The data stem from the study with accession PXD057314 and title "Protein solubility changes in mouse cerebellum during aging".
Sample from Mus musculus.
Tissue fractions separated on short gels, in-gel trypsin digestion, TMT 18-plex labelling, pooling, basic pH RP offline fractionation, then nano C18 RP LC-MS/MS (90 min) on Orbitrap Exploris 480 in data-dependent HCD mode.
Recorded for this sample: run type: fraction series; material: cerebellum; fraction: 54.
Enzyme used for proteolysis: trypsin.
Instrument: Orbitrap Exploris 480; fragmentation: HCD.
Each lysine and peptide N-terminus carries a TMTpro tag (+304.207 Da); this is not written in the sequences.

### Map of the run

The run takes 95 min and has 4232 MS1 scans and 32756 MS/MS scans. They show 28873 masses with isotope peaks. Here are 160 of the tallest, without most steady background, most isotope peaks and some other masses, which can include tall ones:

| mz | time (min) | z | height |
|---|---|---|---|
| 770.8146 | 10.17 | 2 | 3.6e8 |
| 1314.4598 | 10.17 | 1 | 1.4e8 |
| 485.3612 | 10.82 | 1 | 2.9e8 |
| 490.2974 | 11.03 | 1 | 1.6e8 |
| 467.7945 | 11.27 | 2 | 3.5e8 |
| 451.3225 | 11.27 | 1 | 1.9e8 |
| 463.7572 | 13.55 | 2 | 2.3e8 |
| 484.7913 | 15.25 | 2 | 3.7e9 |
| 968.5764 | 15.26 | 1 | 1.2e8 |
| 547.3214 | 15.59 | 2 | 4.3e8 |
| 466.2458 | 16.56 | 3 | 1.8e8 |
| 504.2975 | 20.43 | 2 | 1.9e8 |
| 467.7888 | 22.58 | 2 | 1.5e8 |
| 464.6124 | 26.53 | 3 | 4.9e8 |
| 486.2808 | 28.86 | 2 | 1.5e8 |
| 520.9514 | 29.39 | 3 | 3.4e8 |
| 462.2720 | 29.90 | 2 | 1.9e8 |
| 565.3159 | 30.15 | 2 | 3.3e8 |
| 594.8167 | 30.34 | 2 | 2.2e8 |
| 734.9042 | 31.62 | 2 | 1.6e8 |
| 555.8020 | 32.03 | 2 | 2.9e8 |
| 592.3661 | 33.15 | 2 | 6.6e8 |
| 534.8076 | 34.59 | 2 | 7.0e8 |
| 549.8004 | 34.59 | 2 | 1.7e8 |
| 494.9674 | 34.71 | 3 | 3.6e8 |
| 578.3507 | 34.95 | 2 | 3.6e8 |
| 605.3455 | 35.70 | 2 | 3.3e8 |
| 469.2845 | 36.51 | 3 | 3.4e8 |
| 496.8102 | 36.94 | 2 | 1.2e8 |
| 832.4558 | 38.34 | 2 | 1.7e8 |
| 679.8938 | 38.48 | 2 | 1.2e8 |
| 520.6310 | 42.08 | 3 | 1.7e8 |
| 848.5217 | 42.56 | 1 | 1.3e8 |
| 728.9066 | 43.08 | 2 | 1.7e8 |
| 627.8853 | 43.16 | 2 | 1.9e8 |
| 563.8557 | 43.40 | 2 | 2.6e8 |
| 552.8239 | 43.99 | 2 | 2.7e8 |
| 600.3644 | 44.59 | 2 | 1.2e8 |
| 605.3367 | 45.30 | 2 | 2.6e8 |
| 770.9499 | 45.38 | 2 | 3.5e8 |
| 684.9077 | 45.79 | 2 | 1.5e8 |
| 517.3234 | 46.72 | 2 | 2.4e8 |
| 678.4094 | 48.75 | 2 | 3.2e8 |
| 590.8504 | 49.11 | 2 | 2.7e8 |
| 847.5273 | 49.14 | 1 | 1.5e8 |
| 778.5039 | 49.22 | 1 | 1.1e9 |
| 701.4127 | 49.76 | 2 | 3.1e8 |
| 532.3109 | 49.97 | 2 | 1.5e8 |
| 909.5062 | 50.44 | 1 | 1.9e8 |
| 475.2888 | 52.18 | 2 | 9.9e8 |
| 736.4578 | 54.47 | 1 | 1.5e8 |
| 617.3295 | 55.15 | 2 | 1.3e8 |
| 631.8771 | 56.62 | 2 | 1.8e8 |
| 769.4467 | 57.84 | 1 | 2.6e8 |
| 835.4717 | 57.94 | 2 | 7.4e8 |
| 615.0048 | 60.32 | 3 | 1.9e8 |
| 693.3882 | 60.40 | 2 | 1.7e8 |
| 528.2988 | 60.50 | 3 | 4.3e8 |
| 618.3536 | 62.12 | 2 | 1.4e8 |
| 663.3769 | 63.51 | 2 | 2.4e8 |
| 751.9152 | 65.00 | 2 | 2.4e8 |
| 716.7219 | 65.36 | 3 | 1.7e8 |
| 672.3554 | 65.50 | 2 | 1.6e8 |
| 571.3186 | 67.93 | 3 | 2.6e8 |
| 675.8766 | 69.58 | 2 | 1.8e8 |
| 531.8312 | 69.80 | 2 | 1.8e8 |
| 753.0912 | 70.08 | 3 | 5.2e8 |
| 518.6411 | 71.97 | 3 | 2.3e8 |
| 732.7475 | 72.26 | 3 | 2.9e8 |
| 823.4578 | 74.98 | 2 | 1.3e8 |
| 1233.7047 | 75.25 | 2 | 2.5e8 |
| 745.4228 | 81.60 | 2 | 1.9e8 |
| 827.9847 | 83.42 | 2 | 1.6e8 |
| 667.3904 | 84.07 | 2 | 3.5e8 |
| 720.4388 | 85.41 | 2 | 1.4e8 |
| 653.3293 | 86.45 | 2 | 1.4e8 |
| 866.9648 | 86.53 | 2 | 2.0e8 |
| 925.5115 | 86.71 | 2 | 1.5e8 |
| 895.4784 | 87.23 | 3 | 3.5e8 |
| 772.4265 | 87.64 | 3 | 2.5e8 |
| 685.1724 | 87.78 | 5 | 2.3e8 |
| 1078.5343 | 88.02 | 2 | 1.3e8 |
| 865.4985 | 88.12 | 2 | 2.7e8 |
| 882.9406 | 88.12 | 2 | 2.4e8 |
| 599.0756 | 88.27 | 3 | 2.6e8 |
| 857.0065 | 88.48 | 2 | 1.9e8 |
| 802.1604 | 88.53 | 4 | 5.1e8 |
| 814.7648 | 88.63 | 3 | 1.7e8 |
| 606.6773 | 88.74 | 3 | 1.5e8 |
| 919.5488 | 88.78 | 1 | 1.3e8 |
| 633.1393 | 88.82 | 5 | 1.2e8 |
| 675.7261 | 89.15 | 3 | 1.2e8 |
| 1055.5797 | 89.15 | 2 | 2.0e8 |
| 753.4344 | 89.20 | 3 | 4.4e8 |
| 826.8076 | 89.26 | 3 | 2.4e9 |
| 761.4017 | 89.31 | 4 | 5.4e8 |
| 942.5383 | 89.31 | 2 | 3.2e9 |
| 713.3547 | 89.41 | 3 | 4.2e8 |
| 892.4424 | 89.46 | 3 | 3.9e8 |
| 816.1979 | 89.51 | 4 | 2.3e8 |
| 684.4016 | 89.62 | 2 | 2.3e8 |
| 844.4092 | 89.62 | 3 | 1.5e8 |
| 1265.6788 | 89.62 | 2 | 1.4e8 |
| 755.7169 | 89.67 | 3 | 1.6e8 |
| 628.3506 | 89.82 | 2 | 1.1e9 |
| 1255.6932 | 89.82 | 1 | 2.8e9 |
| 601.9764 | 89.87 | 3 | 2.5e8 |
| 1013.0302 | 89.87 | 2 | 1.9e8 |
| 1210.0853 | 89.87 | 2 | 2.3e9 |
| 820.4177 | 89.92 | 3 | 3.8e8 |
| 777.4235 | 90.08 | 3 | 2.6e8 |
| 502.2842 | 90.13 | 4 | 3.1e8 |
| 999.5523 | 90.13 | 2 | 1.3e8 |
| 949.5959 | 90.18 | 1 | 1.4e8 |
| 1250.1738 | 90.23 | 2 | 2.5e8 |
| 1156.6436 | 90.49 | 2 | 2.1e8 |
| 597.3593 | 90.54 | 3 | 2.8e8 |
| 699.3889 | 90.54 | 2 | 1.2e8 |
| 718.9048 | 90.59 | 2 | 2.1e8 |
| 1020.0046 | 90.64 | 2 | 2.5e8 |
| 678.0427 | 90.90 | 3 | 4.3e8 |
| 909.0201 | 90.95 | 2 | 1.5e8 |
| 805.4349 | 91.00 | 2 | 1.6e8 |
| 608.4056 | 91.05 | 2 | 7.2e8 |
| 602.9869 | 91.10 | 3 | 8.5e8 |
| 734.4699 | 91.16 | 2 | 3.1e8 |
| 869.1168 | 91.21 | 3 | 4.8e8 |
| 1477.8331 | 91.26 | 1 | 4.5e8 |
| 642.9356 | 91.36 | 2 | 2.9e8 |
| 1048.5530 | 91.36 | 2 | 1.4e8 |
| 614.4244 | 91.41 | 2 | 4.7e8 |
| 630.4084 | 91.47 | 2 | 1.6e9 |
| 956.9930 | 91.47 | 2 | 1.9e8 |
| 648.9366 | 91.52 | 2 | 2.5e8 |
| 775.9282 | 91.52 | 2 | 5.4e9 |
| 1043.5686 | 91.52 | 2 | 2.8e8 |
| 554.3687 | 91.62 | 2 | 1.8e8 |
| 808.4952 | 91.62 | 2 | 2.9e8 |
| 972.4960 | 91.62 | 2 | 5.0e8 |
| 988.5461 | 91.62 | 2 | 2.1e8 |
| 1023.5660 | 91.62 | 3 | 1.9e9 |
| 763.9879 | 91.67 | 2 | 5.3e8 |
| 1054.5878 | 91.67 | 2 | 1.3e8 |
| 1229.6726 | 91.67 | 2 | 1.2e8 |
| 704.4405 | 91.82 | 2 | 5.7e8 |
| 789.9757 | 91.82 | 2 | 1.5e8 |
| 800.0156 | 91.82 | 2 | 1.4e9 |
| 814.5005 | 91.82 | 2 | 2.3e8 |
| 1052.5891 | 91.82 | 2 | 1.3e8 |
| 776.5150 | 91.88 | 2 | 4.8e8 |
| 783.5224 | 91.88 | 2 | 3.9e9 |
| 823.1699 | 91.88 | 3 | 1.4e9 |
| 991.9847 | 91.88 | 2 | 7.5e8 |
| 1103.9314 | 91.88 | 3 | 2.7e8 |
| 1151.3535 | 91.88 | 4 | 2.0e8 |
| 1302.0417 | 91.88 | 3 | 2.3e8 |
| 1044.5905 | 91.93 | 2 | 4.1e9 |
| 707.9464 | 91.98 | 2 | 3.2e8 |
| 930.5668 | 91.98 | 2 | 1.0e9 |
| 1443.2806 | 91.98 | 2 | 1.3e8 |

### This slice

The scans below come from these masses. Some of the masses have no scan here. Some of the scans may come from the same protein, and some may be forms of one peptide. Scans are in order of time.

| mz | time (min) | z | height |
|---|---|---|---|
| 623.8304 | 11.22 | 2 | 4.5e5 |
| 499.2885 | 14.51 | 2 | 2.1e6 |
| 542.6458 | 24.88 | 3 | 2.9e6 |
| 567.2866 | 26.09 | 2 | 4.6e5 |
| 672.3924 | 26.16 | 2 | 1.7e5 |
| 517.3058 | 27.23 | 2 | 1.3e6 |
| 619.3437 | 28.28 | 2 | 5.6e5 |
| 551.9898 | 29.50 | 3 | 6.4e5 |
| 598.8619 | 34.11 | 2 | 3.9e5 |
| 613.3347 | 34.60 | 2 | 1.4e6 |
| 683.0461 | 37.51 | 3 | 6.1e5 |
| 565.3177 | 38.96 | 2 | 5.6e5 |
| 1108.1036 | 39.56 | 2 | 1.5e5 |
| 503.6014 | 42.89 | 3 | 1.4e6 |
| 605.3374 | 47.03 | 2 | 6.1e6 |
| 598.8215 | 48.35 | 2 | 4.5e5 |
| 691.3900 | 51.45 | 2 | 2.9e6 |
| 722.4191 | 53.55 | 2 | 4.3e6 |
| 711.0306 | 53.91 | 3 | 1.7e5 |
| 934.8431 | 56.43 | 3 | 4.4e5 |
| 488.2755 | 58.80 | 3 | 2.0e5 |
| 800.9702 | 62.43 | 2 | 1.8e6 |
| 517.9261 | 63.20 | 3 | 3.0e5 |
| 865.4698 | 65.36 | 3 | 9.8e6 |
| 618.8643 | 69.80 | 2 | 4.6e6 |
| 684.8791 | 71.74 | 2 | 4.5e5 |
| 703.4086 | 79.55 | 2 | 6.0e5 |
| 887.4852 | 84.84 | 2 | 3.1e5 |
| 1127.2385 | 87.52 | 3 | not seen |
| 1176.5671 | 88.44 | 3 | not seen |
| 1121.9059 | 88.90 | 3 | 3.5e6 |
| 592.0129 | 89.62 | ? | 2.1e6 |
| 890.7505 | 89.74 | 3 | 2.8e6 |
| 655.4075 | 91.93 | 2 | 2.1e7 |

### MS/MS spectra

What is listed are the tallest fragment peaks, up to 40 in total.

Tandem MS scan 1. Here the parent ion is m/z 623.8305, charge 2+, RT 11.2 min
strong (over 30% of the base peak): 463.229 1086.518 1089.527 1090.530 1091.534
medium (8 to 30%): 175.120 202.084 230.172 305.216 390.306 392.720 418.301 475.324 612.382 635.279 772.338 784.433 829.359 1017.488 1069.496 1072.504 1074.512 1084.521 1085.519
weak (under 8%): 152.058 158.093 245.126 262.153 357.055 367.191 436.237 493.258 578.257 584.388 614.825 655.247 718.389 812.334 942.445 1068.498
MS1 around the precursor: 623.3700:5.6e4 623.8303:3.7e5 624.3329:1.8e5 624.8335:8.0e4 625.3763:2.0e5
Interpretation: LGHGDSNSR - 0.99
Matched peaks: y1 at 175.120, y2 at 262.153, y4 at 463.229, y5 at 578.257, y6 at 635.279, y7 at 772.338, y8 at 829.359, b1 at 418.301, b2 at 475.324, b3 at 612.382, b5 at 784.433, b5++ at 392.720, b6++ at 436.237, b7++ at 493.258, y1-NH3 at 158.093, y2-NH3 at 245.126, y8-NH3 at 812.334, a1 at 390.306, a3 at 584.388, prec-H2O++ at 614.825, internal SN at 202.084, intact tag at 305.216

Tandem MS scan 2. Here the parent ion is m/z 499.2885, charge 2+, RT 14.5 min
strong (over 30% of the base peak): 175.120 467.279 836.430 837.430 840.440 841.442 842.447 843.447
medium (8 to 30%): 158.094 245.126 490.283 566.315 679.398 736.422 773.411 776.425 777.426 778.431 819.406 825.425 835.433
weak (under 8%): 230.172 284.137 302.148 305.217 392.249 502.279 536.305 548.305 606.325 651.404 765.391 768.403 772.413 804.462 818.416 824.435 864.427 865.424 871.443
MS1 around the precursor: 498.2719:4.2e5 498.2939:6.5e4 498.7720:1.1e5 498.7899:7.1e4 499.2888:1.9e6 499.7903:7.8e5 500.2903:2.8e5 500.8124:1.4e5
Interpretation: SSSLGSR - 0.99
Matched peaks: y1 at 175.120, y6 at 606.325, b1 at 392.249, b3 at 566.315, b4 at 679.398, b5 at 736.422, y1-NH3 at 158.094, y2-NH3 at 245.126, y3-NH3 at 302.148, b3-H2O at 548.305, a4 at 651.404, prec-H2O++ at 490.283, intact tag at 305.217

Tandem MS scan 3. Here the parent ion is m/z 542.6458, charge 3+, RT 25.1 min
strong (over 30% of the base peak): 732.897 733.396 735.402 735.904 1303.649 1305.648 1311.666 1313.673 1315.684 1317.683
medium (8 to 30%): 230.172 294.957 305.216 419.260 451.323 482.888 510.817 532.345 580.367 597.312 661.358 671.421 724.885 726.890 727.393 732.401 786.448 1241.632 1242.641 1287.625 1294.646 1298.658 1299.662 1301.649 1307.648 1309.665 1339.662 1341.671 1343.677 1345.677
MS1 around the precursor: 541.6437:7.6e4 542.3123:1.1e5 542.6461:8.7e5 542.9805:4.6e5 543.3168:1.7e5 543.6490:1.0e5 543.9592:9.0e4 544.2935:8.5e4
Interpretation: NIRDNEEK - 0.90
Matched peaks: y1 at 451.323, y2 at 580.367, b1 at 419.260, b2 at 532.345, b3-NH3 at 671.421, b4-NH3 at 786.448, intact tag at 305.216

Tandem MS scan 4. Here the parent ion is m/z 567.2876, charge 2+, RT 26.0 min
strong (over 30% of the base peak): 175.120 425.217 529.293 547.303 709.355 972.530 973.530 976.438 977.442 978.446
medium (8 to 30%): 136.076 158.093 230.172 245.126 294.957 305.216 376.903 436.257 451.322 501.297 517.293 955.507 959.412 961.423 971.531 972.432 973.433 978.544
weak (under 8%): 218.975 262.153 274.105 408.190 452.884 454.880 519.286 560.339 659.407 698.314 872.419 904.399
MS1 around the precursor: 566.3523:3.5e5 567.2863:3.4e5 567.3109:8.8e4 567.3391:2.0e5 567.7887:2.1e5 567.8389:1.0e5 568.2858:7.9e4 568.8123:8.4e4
Interpretation: MASDYSR - 0.95
Matched peaks: y1 at 175.120, y2 at 262.153, y3 at 425.217, y6 at 698.314, b1 at 436.257, b4 at 709.355, b5 at 872.419, y1-NH3 at 158.093, y2-NH3 at 245.126, y3-NH3 at 408.190, internal ASD at 274.105, immonium Y at 136.076, intact tag at 305.216

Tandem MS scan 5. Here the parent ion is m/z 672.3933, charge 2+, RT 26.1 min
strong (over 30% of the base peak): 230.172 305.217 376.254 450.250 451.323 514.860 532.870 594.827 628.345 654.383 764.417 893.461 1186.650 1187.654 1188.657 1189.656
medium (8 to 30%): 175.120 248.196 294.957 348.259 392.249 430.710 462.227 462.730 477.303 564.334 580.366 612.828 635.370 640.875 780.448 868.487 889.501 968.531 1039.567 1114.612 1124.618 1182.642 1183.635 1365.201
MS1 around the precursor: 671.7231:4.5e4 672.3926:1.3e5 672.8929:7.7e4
Interpretation: ATSAEEK - 0.99
Matched peaks: y1 at 451.323, y2 at 580.366, y4 at 780.448, y6 at 968.531, b1 at 376.254, b2 at 477.303, b3 at 564.334, b4 at 635.370, b5 at 764.417, b6 at 893.461, a1 at 348.259, intact tag at 305.217

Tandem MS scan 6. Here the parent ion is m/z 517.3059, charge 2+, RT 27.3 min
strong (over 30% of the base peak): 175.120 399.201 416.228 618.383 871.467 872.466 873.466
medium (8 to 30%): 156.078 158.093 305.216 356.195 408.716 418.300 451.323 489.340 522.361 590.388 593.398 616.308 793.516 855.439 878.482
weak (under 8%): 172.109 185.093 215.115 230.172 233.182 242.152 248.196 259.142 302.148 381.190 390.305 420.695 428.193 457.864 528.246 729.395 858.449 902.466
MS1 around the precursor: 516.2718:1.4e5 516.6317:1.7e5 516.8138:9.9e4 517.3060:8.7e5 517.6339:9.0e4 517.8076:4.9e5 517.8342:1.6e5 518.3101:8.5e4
Interpretation: LAEPSGR - 0.90
Matched peaks: y1 at 175.120, y4 at 416.228, y6 at 616.308, b1 at 418.300, b2 at 489.340, b3 at 618.383, y1-NH3 at 158.093, y2-NH3 at 215.115, y3-NH3 at 302.148, y4-NH3 at 399.201, y5-NH3 at 528.246, a1 at 390.305, a3 at 590.388, intact tag at 305.216

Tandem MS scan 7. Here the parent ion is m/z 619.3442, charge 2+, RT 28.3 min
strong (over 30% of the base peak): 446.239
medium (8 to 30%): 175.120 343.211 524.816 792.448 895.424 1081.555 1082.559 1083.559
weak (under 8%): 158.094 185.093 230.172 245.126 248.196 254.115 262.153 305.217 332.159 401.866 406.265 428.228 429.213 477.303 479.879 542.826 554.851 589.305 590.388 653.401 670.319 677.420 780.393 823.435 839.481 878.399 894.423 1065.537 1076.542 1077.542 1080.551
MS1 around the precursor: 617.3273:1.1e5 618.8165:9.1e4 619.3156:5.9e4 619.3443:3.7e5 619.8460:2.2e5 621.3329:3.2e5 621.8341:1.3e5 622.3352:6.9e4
Interpretation: TALSDPSSR - 0.99
Matched peaks: y1 at 175.120, y2 at 262.153, y4 at 446.239, b1 at 406.265, b2 at 477.303, b3 at 590.388, b4 at 677.420, b5 at 792.448, y1-NH3 at 158.094, y2-NH3 at 245.126, y3-NH3 at 332.159, y4-H2O at 428.228, y4-NH3 at 429.213, internal PS at 185.093, intact tag at 305.217

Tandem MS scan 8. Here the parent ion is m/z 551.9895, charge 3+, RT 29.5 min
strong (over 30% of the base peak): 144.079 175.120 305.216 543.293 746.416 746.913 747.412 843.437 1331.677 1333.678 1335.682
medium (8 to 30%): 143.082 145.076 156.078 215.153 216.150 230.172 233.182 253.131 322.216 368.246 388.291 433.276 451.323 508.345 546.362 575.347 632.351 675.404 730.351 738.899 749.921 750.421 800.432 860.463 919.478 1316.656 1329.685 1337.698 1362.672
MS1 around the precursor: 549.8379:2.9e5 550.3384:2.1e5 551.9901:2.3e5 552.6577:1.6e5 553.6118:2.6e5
Interpretation: QLEEDKQR - 0.99
Matched peaks: y1 at 175.120, y3++ at 368.246, b1 at 433.276, b2 at 546.362, b3 at 675.404, b5 at 919.478, intact tag at 305.216

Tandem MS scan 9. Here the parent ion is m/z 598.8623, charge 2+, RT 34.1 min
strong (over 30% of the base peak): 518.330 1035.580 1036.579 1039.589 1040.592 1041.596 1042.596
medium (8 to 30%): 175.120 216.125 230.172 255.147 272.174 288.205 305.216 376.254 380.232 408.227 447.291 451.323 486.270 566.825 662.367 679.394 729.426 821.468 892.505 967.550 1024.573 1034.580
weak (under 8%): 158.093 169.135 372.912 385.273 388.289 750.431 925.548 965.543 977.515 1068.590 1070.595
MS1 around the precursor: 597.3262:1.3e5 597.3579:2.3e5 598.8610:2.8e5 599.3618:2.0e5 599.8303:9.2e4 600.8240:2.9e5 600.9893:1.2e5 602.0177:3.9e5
Interpretation: AAAPGGPVPR - 0.99
Matched peaks: y1 at 175.120, y2 at 272.174, y7 at 679.394, y8 at 750.431, y9 at 821.468, b1 at 376.254, b2 at 447.291, b3 at 518.330, b6 at 729.426, b8 at 925.548, y1-NH3 at 158.093, y2-NH3 at 255.147, y7-NH3 at 662.367, internal PGGPV at 408.227, intact tag at 305.216

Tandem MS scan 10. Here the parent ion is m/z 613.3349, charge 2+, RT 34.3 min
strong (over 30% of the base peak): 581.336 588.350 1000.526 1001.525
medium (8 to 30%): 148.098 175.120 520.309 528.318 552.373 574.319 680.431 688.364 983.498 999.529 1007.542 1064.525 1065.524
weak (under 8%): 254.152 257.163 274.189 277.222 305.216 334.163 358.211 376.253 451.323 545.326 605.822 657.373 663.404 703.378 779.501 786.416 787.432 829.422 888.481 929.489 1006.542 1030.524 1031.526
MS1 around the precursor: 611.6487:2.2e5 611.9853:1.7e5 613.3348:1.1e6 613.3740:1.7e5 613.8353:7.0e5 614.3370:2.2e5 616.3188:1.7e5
Interpretation: AM[Oxidation]DNVTVR - 0.99
Matched peaks: y1 at 175.120, y2 at 274.189, y5 at 588.350, y6 at 703.378, b1 at 376.253, y2-NH3 at 257.163, y3-NH3 at 358.211, y7-CH4SO at 786.416, b3-CH4SO at 574.319, b4-CH4SO at 688.364, b5-CH4SO at 787.432, b6-CH4SO at 888.481, prec-CH4SO++ at 581.336, intact tag at 305.216

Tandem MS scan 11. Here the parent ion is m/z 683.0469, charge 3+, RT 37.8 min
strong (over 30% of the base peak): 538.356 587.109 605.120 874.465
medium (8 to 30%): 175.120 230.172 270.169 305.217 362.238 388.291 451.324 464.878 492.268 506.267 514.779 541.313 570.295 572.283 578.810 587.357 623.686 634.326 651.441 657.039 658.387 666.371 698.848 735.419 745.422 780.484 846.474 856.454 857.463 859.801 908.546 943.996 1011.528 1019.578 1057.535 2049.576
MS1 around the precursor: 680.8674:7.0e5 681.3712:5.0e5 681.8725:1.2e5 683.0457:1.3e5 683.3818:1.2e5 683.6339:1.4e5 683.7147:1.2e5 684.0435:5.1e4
Interpretation: GPGAASEHQQEISK - 0.99
Matched peaks: y1 at 451.324, y2 at 538.356, y3 at 651.441, y4 at 780.484, y5 at 908.546, b1 at 362.238, b4 at 587.357, b5 at 658.387, b6 at 745.422, b7 at 874.465, b8 at 1011.528, b8++ at 506.267, b9++ at 570.295, b10++ at 634.326, b11++ at 698.848, y6-NH3 at 1019.578, b7-H2O at 856.454, a7 at 846.474, intact tag at 305.217

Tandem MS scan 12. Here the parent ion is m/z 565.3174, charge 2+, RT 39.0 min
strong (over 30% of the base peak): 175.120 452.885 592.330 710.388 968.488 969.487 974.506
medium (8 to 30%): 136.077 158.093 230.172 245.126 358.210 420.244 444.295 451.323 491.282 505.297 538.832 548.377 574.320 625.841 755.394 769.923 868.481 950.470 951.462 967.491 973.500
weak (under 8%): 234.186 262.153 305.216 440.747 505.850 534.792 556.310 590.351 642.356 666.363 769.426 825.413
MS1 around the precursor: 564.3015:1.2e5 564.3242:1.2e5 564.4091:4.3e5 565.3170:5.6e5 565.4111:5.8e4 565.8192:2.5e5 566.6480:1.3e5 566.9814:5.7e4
Interpretation: DATYLSR - 0.99
Matched peaks: y1 at 175.120, y2 at 262.153, y6 at 710.388, b1 at 420.244, b2 at 491.282, b3 at 592.330, b4 at 755.394, b5 at 868.481, y1-NH3 at 158.093, y2-NH3 at 245.126, y3-NH3 at 358.210, b3-H2O at 574.320, prec-H2O++ at 556.310, immonium Y at 136.077, intact tag at 305.216

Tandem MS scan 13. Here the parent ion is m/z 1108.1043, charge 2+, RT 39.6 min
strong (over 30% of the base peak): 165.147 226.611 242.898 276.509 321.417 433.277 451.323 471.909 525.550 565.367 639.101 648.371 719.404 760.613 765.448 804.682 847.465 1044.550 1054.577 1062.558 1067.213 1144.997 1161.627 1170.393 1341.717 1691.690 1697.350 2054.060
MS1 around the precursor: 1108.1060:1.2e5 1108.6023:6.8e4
Interpretation: QQSAQSQVSTTAENK - 0.99
Matched peaks: y1 at 451.323, y2 at 565.367, y4 at 765.448, y7 at 1054.577, b1 at 433.277, b3 at 648.371, b4 at 719.404, b5 at 847.465, b7 at 1062.558, b8 at 1161.627, b7-H2O at 1044.550

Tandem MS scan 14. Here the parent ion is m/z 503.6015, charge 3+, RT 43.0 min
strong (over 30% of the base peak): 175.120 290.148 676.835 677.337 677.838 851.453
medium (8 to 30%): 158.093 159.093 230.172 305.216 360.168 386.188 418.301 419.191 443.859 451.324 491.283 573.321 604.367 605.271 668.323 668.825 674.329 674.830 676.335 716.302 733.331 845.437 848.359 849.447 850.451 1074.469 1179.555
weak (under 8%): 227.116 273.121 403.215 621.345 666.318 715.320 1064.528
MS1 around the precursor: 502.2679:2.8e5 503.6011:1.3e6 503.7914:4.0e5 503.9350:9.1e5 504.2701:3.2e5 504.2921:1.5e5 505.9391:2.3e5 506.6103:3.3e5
Interpretation: LSRDQWEDR - 0.99
Matched peaks: y1 at 175.120, y2 at 290.148, y3 at 419.191, y4 at 605.271, y5 at 733.331, y6 at 848.359, b1 at 418.301, y1-NH3 at 158.093, y2-NH3 at 273.121, y5-H2O at 715.320, y5-NH3 at 716.302, y8-NH3 at 1074.469, immonium W at 159.093, intact tag at 305.216

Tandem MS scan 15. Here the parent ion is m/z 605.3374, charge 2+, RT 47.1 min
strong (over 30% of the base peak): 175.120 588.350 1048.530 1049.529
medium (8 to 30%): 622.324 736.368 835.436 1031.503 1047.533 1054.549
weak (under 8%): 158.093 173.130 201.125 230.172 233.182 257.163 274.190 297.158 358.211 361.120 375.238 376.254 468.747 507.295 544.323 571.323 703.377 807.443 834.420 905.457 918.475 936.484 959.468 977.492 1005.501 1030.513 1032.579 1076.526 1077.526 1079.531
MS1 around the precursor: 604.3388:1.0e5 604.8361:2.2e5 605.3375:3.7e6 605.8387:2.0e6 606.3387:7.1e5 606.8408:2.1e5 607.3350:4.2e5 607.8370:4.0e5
Relative to scan 10, the neutral mass is about 15.99 Da lighter. The peaks in common include scan 10's b1, y1, y2, y5 and y6.
Interpretation: AMDNVTVR - 0.99
Matched peaks: y1 at 175.120, y2 at 274.190, y3 at 375.238, y5 at 588.350, y6 at 703.377, y7 at 834.420, b1 at 376.254, b2 at 507.295, b3 at 622.324, b4 at 736.368, b5 at 835.436, b6 at 936.484, y1-NH3 at 158.093, y2-NH3 at 257.163, y3-NH3 at 358.211, y5-NH3 at 571.323, b6-H2O at 918.475, a5 at 807.443, internal VT-CO at 173.130, internal VT at 201.125, internal MDN at 361.120

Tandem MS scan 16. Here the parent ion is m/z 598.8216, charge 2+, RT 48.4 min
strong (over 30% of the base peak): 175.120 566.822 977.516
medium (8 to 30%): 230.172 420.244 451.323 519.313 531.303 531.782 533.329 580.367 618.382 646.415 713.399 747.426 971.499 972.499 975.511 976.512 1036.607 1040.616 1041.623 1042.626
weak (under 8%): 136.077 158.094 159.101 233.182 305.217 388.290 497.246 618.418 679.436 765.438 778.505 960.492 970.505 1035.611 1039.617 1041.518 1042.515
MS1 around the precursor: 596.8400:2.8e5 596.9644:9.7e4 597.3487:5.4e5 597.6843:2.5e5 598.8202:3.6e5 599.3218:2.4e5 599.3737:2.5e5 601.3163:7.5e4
Interpretation: DLLM[Oxidation]NDR - 0.95
Matched peaks: y1 at 175.120, b1 at 420.244, b2 at 533.329, b3 at 646.415, y1-NH3 at 158.094, y6-CH4SO at 713.399, a3 at 618.418, prec-CH4SO++ at 566.822, intact tag at 305.217

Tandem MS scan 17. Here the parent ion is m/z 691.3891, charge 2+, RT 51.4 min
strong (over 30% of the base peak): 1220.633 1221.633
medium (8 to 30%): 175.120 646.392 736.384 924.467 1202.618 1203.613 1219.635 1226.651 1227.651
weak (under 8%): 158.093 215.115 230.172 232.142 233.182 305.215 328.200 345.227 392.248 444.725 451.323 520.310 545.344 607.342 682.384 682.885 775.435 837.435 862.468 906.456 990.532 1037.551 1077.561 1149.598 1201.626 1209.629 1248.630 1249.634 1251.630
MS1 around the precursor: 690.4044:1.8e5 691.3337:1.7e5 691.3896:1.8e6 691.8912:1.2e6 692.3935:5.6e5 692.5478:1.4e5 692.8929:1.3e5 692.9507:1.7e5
Interpretation: SQSETSLLGR - 0.99
Matched peaks: y1 at 175.120, y2 at 232.142, y3 at 345.227, y5 at 545.344, y6 at 646.392, y7 at 775.435, y8 at 862.468, y9 at 990.532, b1 at 392.248, b2 at 520.310, b3 at 607.342, b4 at 736.384, b5 at 837.435, b6 at 924.467, b7 at 1037.551, y1-NH3 at 158.093, y2-NH3 at 215.115, y3-NH3 at 328.200, b6-H2O at 906.456, prec-H2O++ at 682.384, intact tag at 305.215, prec-H2O++ isotope at 682.885

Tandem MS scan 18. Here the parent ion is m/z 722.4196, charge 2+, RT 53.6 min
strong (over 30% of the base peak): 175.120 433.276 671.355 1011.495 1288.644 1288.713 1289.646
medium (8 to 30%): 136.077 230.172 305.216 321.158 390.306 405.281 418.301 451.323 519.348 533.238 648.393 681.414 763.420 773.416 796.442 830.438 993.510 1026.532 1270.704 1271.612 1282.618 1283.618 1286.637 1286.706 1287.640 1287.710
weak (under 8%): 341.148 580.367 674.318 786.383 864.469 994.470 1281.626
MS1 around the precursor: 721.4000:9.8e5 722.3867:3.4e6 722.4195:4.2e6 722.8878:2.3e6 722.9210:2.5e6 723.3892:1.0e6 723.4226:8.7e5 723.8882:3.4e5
Interpretation: LTEDTEK - 0.99
Matched peaks: y1 at 451.323, y2 at 580.367, y3 at 681.414, y4 at 796.442, y6 at 1026.532, b1 at 418.301, b2 at 519.348, b3 at 648.393, b4 at 763.420, b5 at 864.469, b6 at 993.510, a1 at 390.306, intact tag at 305.216
Likely also present: QPQDGYLYR, charge 2, m/z 722.39; its peaks: y1 at 175.120, y5 at 671.355, b4 at 773.416, y6 at 786.383, b5 at 830.438, y8 at 1011.495

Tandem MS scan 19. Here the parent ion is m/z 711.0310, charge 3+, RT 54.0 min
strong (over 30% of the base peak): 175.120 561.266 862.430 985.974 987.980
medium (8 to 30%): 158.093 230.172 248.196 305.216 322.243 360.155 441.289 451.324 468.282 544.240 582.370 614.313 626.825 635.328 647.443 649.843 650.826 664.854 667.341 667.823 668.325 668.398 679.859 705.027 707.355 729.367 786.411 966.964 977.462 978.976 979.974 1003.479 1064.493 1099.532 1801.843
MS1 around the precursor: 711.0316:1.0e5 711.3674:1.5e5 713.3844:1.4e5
Interpretation: YSLEGGRSDSTIPSSDR - 0.99
Matched peaks: y1 at 175.120, y5 at 561.266, y8 at 862.430, y9 at 977.462, y10 at 1064.493, y13++ at 667.823, b1 at 468.282, b3 at 668.398, b9++ at 635.328, b11++ at 729.367, b16++ at 978.976, y1-NH3 at 158.093, y3-NH3 at 360.155, y5-NH3 at 544.240, prec-H2O+++ at 705.027, intact tag at 305.216, y13++ isotope at 668.325

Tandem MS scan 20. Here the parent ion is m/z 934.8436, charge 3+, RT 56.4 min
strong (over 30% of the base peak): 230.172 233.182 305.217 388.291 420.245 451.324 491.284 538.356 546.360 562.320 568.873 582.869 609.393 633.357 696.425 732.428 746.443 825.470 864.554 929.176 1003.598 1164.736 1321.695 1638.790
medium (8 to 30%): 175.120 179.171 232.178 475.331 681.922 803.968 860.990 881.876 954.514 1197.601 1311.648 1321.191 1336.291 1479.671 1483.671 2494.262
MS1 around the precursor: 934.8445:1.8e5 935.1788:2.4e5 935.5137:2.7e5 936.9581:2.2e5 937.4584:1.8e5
Interpretation: DAAAVKPTENNEEESASK - 0.99
Matched peaks: y1 at 451.324, y2 at 538.356, y3 at 609.393, y4 at 696.425, y5 at 825.470, y6 at 954.514, y8 at 1197.601, y9 at 1311.648, y12 at 1638.790, b1 at 420.245, b2 at 491.284, b3 at 562.320, b4 at 633.357, b5 at 732.428, b6 at 1164.736, b6++ at 582.869, b8++ at 681.922, b9++ at 746.443, prec-NH3+++ at 929.176, intact tag at 305.217

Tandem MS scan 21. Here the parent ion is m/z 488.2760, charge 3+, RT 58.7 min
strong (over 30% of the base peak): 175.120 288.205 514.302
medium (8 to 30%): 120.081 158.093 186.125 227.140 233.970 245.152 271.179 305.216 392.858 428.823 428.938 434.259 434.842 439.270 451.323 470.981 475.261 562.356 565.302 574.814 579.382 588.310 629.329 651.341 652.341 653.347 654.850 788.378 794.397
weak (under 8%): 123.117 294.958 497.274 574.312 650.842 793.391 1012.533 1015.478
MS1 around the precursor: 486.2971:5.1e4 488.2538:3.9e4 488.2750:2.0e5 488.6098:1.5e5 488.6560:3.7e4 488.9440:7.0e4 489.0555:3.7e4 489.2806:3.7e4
Interpretation: EMLRDPELR - 0.95
Matched peaks: y1 at 175.120, y2 at 288.205, y4 at 514.302, y5 at 629.329, b1 at 434.259, b2 at 565.302, b5++ at 475.261, b7++ at 588.310, y1-NH3 at 158.093, y2-NH3 at 271.179, y4-NH3 at 497.274, y8-NH3 at 1012.533, intact tag at 305.216

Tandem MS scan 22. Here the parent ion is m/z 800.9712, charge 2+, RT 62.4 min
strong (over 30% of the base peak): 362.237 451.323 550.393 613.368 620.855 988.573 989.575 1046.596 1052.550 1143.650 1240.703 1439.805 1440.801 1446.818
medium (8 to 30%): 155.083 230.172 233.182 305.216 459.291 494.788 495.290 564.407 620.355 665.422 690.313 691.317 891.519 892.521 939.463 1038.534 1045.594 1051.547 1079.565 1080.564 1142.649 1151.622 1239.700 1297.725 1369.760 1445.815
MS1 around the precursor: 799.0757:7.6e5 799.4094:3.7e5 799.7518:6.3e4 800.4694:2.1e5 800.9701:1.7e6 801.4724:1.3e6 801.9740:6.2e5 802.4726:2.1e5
Interpretation: GPPGPPEDVK - 0.99
Matched peaks: y1 at 451.323, y2 at 550.393, y3 at 665.422, y5 at 891.519, y6 at 988.573, y6++ at 494.788, y7 at 1045.594, y8 at 1142.649, y9 at 1239.700, y9++ at 620.355, b1 at 362.237, b2 at 459.291, b4 at 613.368, b8 at 1051.547, intact tag at 305.216, y5 isotope at 892.521

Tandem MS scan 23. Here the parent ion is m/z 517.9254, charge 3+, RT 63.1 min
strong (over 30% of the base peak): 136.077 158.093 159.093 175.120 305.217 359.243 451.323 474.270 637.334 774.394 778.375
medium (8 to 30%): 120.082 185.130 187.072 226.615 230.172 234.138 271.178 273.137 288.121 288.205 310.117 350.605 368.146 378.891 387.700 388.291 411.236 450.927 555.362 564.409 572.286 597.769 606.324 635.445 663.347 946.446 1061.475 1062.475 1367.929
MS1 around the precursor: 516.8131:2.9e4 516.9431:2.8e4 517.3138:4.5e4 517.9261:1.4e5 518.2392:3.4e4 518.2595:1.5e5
Interpretation: WDGDHYDALR - 0.99
Matched peaks: y1 at 175.120, y2 at 288.205, y3 at 359.243, y4 at 474.270, y5 at 637.334, y6 at 774.394, y6++ at 387.700, y8 at 946.446, y9 at 1061.475, b2 at 606.324, b3 at 663.347, b4 at 778.375, y1-NH3 at 158.093, y2-NH3 at 271.178, internal AL at 185.130, internal DA at 187.072, internal GDH at 310.117, immonium Y at 136.077, immonium W at 159.093, intact tag at 305.217, y9 isotope at 1062.475

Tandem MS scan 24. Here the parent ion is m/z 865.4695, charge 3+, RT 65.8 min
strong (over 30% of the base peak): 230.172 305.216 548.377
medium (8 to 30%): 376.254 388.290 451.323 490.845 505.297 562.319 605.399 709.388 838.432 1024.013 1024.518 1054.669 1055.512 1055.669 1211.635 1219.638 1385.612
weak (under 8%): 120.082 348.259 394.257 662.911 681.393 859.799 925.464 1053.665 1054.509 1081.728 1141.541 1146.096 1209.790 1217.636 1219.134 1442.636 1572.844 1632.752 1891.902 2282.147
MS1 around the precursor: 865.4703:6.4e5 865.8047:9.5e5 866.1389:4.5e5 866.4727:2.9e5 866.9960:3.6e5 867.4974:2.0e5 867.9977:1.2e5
Interpretation: AEGFESESEDGATKPK - 0.99
Matched peaks: y1 at 451.323, y2 at 548.377, y3++ at 490.845, y4 at 1081.728, y6 at 1209.790, y6++ at 605.399, y7++ at 662.911, b1 at 376.254, b2 at 505.297, b3 at 562.319, b4 at 709.388, b5 at 838.432, b6 at 925.464, b7 at 1054.509, b8 at 1141.541, b10 at 1385.612, b11 at 1442.636, b14++ at 1024.013, a1 at 348.259, a4 at 681.393, prec-NH3+++ at 859.799, immonium F at 120.082, intact tag at 305.216, b14++ isotope at 1024.518, b7 isotope at 1055.512

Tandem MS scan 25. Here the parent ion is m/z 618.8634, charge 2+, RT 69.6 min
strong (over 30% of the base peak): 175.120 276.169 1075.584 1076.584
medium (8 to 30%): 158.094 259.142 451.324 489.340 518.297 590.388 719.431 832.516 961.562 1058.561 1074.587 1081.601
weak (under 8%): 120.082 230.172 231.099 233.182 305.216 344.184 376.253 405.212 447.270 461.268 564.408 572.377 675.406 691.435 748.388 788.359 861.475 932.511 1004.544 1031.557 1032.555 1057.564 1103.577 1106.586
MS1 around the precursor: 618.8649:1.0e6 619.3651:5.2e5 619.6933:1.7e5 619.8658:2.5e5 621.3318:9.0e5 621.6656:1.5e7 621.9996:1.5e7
Interpretation: ALTELETR - 0.99
Matched peaks: y1 at 175.120, y2 at 276.169, y3 at 405.212, y4 at 518.297, y6 at 748.388, y7 at 861.475, b1 at 376.253, b2 at 489.340, b3 at 590.388, b4 at 719.431, b5 at 832.516, b6 at 961.562, y1-NH3 at 158.094, y2-NH3 at 259.142, b3-H2O at 572.377, a4 at 691.435, internal TE at 231.099, internal LTE at 344.184, intact tag at 305.216

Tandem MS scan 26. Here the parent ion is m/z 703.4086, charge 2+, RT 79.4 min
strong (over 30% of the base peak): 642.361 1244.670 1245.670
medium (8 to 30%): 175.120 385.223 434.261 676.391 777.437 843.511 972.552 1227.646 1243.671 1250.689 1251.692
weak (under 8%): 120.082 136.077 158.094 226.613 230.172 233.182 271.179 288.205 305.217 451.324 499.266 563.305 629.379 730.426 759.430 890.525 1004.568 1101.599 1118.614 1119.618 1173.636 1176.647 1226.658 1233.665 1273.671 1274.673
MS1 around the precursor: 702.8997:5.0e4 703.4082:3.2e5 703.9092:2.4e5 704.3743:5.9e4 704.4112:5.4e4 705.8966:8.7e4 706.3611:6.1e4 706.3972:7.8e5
Interpretation: EELTLNNIR - 0.99
Matched peaks: y1 at 175.120, y2 at 288.205, y5 at 629.379, y6 at 730.426, y7 at 843.511, y8 at 972.552, b1 at 434.261, b2 at 563.305, b3 at 676.391, b4 at 777.437, b5 at 890.525, b6 at 1004.568, b7 at 1118.614, y1-NH3 at 158.094, y2-NH3 at 271.179, y3-NH3 at 385.223, y4-NH3 at 499.266, b4-H2O at 759.430, intact tag at 305.217, b7 isotope at 1119.618

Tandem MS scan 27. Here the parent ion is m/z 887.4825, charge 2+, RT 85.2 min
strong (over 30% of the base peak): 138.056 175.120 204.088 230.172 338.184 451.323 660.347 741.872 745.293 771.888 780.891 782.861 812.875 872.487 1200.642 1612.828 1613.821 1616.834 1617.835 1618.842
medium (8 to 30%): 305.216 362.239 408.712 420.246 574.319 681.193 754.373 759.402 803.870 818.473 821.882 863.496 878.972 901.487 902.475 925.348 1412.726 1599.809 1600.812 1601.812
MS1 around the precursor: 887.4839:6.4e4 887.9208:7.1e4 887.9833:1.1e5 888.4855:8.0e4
Interpretation: GPDNALLEATGGAAGR - 0.90
Matched peaks: y1 at 175.120, y8 at 660.347, y10 at 902.475, y13 at 1200.642, y15 at 1412.726, b1 at 362.239, b3 at 574.319, b5 at 759.402, b6 at 872.487, prec-NH3++ at 878.972, intact tag at 305.216

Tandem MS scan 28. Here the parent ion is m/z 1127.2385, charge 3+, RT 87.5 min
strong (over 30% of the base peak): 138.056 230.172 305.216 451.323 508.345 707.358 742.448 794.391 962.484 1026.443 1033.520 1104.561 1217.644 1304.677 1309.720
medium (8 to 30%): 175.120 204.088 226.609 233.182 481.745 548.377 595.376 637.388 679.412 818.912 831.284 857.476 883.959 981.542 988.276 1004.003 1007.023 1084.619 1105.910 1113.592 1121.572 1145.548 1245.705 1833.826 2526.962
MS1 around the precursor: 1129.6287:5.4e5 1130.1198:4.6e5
Interpretation: TEGDSPAAALSPQM[Oxidation]HQEPVQQDFSGK - 0.99
Matched peaks: y1 at 451.323, y2 at 508.345, y3 at 595.376, y4 at 742.448, y5 at 857.476, y7 at 1113.592, y9 at 1309.720, b4 at 707.358, b5 at 794.391, b7 at 962.484, b8 at 1033.520, b9 at 1104.561, b10 at 1217.644, b11 at 1304.677, prec-CH4SO+++ at 1105.910, prec-NH3+++ at 1121.572, intact tag at 305.216

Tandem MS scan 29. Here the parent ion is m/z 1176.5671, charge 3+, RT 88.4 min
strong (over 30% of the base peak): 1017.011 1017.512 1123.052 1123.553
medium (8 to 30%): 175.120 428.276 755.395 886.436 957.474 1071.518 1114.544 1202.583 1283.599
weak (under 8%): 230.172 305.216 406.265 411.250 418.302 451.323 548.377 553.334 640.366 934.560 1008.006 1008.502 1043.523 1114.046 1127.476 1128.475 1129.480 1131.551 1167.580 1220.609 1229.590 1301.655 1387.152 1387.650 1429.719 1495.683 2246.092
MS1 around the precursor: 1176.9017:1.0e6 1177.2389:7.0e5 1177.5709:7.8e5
Interpretation: TFSDMANPDPDGSQNSLQVASTATSSGEPRR - 0.90
Matched peaks: y1 at 175.120, y3 at 428.276, y20++ at 1017.011, y22++ at 1123.052, y27++ at 1387.152, b1 at 406.265, b2 at 553.334, b3 at 640.366, b4 at 755.395, b5 at 886.436, b6 at 957.474, b7 at 1071.518, b9 at 1283.599, b11 at 1495.683, y3-NH3 at 411.250, y10-H2O at 1043.523, y11-NH3 at 1131.551, y12-NH3 at 1202.583, y13-NH3 at 1301.655, y14-NH3 at 1429.719, y20-H2O++ at 1008.006, y20-NH3++ at 1008.502, y22-H2O++ at 1114.046, y22-NH3++ at 1114.544, intact tag at 305.216, y20++ isotope at 1017.512, y22++ isotope at 1123.553, y27++ isotope at 1387.650

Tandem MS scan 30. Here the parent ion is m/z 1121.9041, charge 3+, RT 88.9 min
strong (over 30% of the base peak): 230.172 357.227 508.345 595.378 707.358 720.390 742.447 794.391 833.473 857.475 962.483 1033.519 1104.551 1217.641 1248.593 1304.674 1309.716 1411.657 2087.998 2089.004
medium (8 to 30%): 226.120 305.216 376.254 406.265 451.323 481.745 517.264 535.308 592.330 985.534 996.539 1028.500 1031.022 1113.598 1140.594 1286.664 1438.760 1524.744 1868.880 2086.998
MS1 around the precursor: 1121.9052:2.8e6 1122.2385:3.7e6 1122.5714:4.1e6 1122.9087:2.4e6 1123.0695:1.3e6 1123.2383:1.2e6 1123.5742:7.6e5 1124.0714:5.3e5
Compared with scan 28, the neutral mass is about 16.00 Da lighter. The peaks in common include scan 28's b11, y1, y2, y3, y4, y5, y7 and y9.
Interpretation: TEGDSPAAALSPQMHQEPVQQDFSGK - 0.99
Matched peaks: y1 at 451.323, y2 at 508.345, y3 at 595.378, y4 at 742.447, y5 at 857.475, y6 at 985.534, y7 at 1113.598, y9 at 1309.716, y10 at 1438.760, b1 at 406.265, b2 at 535.308, b3 at 592.330, b4 at 707.358, b5 at 794.391, b7 at 962.483, b8 at 1033.519, b9 at 1104.551, b10 at 1217.641, b11 at 1304.674, b11-H2O at 1286.664, internal PQ at 226.120, intact tag at 305.216

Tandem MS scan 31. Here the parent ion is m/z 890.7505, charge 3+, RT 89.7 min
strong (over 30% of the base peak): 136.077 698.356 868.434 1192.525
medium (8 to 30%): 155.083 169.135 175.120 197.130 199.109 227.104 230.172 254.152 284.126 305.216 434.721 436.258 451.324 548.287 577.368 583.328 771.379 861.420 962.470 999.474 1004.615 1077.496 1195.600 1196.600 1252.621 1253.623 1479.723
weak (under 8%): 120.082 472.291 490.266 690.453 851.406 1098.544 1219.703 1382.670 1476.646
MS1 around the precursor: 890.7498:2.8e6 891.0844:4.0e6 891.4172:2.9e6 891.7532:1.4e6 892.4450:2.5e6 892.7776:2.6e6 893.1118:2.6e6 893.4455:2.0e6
Interpretation: MFDYTDDPEGPVMPGSHSVER - 0.99
Matched peaks: y1 at 175.120, y4 at 490.266, y7 at 771.379, y8 at 868.434, y8++ at 434.721, y9 at 999.474, y10 at 1098.544, y11 at 1195.600, y12 at 1252.621, b1 at 436.258, b2 at 583.328, b3 at 698.356, b4 at 861.420, b5 at 962.470, b6 at 1077.496, b7 at 1192.525, y8-NH3 at 851.406, internal GP at 155.083, internal PV-CO at 169.135, internal PV at 197.130, internal PE-CO at 199.109, internal PE at 227.104, internal GPV at 254.152, internal PEG at 284.126, immonium F at 120.082, immonium Y at 136.077, intact tag at 305.216, y11 isotope at 1196.600, y12 isotope at 1253.623

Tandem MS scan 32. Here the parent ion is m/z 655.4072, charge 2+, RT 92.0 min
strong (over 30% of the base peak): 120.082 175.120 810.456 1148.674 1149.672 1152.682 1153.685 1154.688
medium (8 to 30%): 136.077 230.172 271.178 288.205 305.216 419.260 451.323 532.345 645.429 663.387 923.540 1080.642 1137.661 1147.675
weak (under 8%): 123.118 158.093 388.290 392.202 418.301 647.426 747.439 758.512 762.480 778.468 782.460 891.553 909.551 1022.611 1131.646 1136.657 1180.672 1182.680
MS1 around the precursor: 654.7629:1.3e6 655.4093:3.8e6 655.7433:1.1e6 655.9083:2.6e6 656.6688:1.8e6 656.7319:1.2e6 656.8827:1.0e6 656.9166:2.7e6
Interpretation: NLMFLVLR - 0.99
Matched peaks: y1 at 175.120, y2 at 288.205, y5 at 647.426, y6 at 778.468, y7 at 891.553, b1 at 419.260, b2 at 532.345, b3 at 663.387, b4 at 810.456, b5 at 923.540, b6 at 1022.611, y1-NH3 at 158.093, y2-NH3 at 271.178, a4 at 782.460, internal LMF at 392.202, immonium F at 120.082, intact tag at 305.216

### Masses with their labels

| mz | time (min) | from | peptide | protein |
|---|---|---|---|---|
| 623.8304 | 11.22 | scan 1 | LGHGDSNSR | Herc1 |
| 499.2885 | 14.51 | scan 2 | SSSLGSR | Cdc42bpb |
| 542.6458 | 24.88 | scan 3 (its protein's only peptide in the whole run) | NIRDNEEK | Tnpo1 (or a close relative) (rests on one peptide) |
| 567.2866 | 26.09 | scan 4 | MASDYSR | Herc1 |
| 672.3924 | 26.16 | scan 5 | ATSAEEK | Ank2 |
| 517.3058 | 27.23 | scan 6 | LAEPSGR | Dact3 |
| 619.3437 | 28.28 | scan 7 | TALSDPSSR | Herc1 |
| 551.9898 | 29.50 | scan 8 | QLEEDKQR | Cep120 |
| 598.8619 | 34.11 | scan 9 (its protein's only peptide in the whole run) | AAAPGGPVPR | Sort1 (rests on one peptide) |
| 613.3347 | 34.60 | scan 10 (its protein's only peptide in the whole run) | AM[Oxidation]DNVTVR | Opcml (rests on one peptide) |
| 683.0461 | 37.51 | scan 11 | GPGAASEHQQEISK | Cdc42bpb |
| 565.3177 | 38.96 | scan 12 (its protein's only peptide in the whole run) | DATYLSR | Utp20 (rests on one peptide) |
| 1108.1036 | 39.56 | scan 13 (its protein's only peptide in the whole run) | QQSAQSQVSTTAENK | Nat10 (rests on one peptide) |
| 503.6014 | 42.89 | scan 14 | LSRDQWEDR | Ezr |
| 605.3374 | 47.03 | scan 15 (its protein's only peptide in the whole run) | AMDNVTVR | Opcml (rests on one peptide) |
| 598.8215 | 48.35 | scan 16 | DLLM[Oxidation]NDR | Pds5b (or a close relative) |
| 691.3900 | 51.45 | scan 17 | SQSETSLLGR | Dact3 |
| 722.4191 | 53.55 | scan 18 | LTEDTEK | Ank2 |
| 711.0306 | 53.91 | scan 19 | YSLEGGRSDSTIPSSDR | a variant or close relative of Ank2 |
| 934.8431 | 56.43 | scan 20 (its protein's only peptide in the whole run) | DAAAVKPTENNEEESASK | Eif5b (rests on one peptide) |
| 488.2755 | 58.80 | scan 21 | EMLRDPELR | Cdc42bpb |
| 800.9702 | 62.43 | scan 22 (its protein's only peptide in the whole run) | GPPGPPEDVK | Cntn6 (rests on one peptide) |
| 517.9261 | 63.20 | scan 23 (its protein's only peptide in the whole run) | WDGDHYDALR | Wdtc1 (rests on one peptide) |
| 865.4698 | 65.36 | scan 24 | AEGFESESEDGATKPK | Ank2 |
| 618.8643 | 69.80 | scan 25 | ALTELETR | Cep120 |
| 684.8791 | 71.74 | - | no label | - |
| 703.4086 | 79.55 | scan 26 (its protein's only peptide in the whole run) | EELTLNNIR | Ddx25 (rests on one peptide) |
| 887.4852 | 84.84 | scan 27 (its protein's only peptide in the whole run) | GPDNALLEATGGAAGR | Kctd10 (rests on one peptide) |
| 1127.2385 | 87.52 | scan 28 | TEGDSPAAALSPQM[Oxidation]HQEPVQQDFSGK | Ank2 |
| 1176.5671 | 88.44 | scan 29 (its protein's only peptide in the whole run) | TFSDMANPDPDGSQNSLQVASTATSSGEPRR | Pitpnm1 (rests on one peptide) |
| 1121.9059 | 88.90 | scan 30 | TEGDSPAAALSPQMHQEPVQQDFSGK | Ank2 |
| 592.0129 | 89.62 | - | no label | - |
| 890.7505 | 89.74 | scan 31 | MFDYTDDPEGPVMPGSHSVER | Ncbp1 |
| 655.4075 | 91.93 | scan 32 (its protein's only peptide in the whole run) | NLMFLVLR | Nars1 (rests on one peptide) |

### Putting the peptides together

- Scans 1, 4 and 7: 3 peptides of HECT-type E3 ubiquitin transferase (Herc1, E9PZP8). These scans cover residues 346-352, 543-551 and 2733-2741 of its 4859 residues.
- Scans 2, 11 and 21: 3 peptides of Serine/threonine-protein kinase MRCK beta (Cdc42bpb, Q7TT50). These scans cover residues 672-685, 851-857 and 1573-1581 of its 1713 residues.
- Scans 5, 18, 19, 24, 28 and 30: 5 peptides of Ankyrin-2 (Ank2, Q8C8R3) or of its close relatives.
- Scans 6 and 17: 2 peptides of Dapper homolog 3 (Dact3, Q0PHV7). These scans cover residues 389-395 and 407-416 of its 610 residues.
- Scans 8 and 25: 2 peptides of Centrosomal protein of 120 kDa (Cep120, Q7TSG1). These scans cover residues 718-725 and 778-785 of its 988 residues.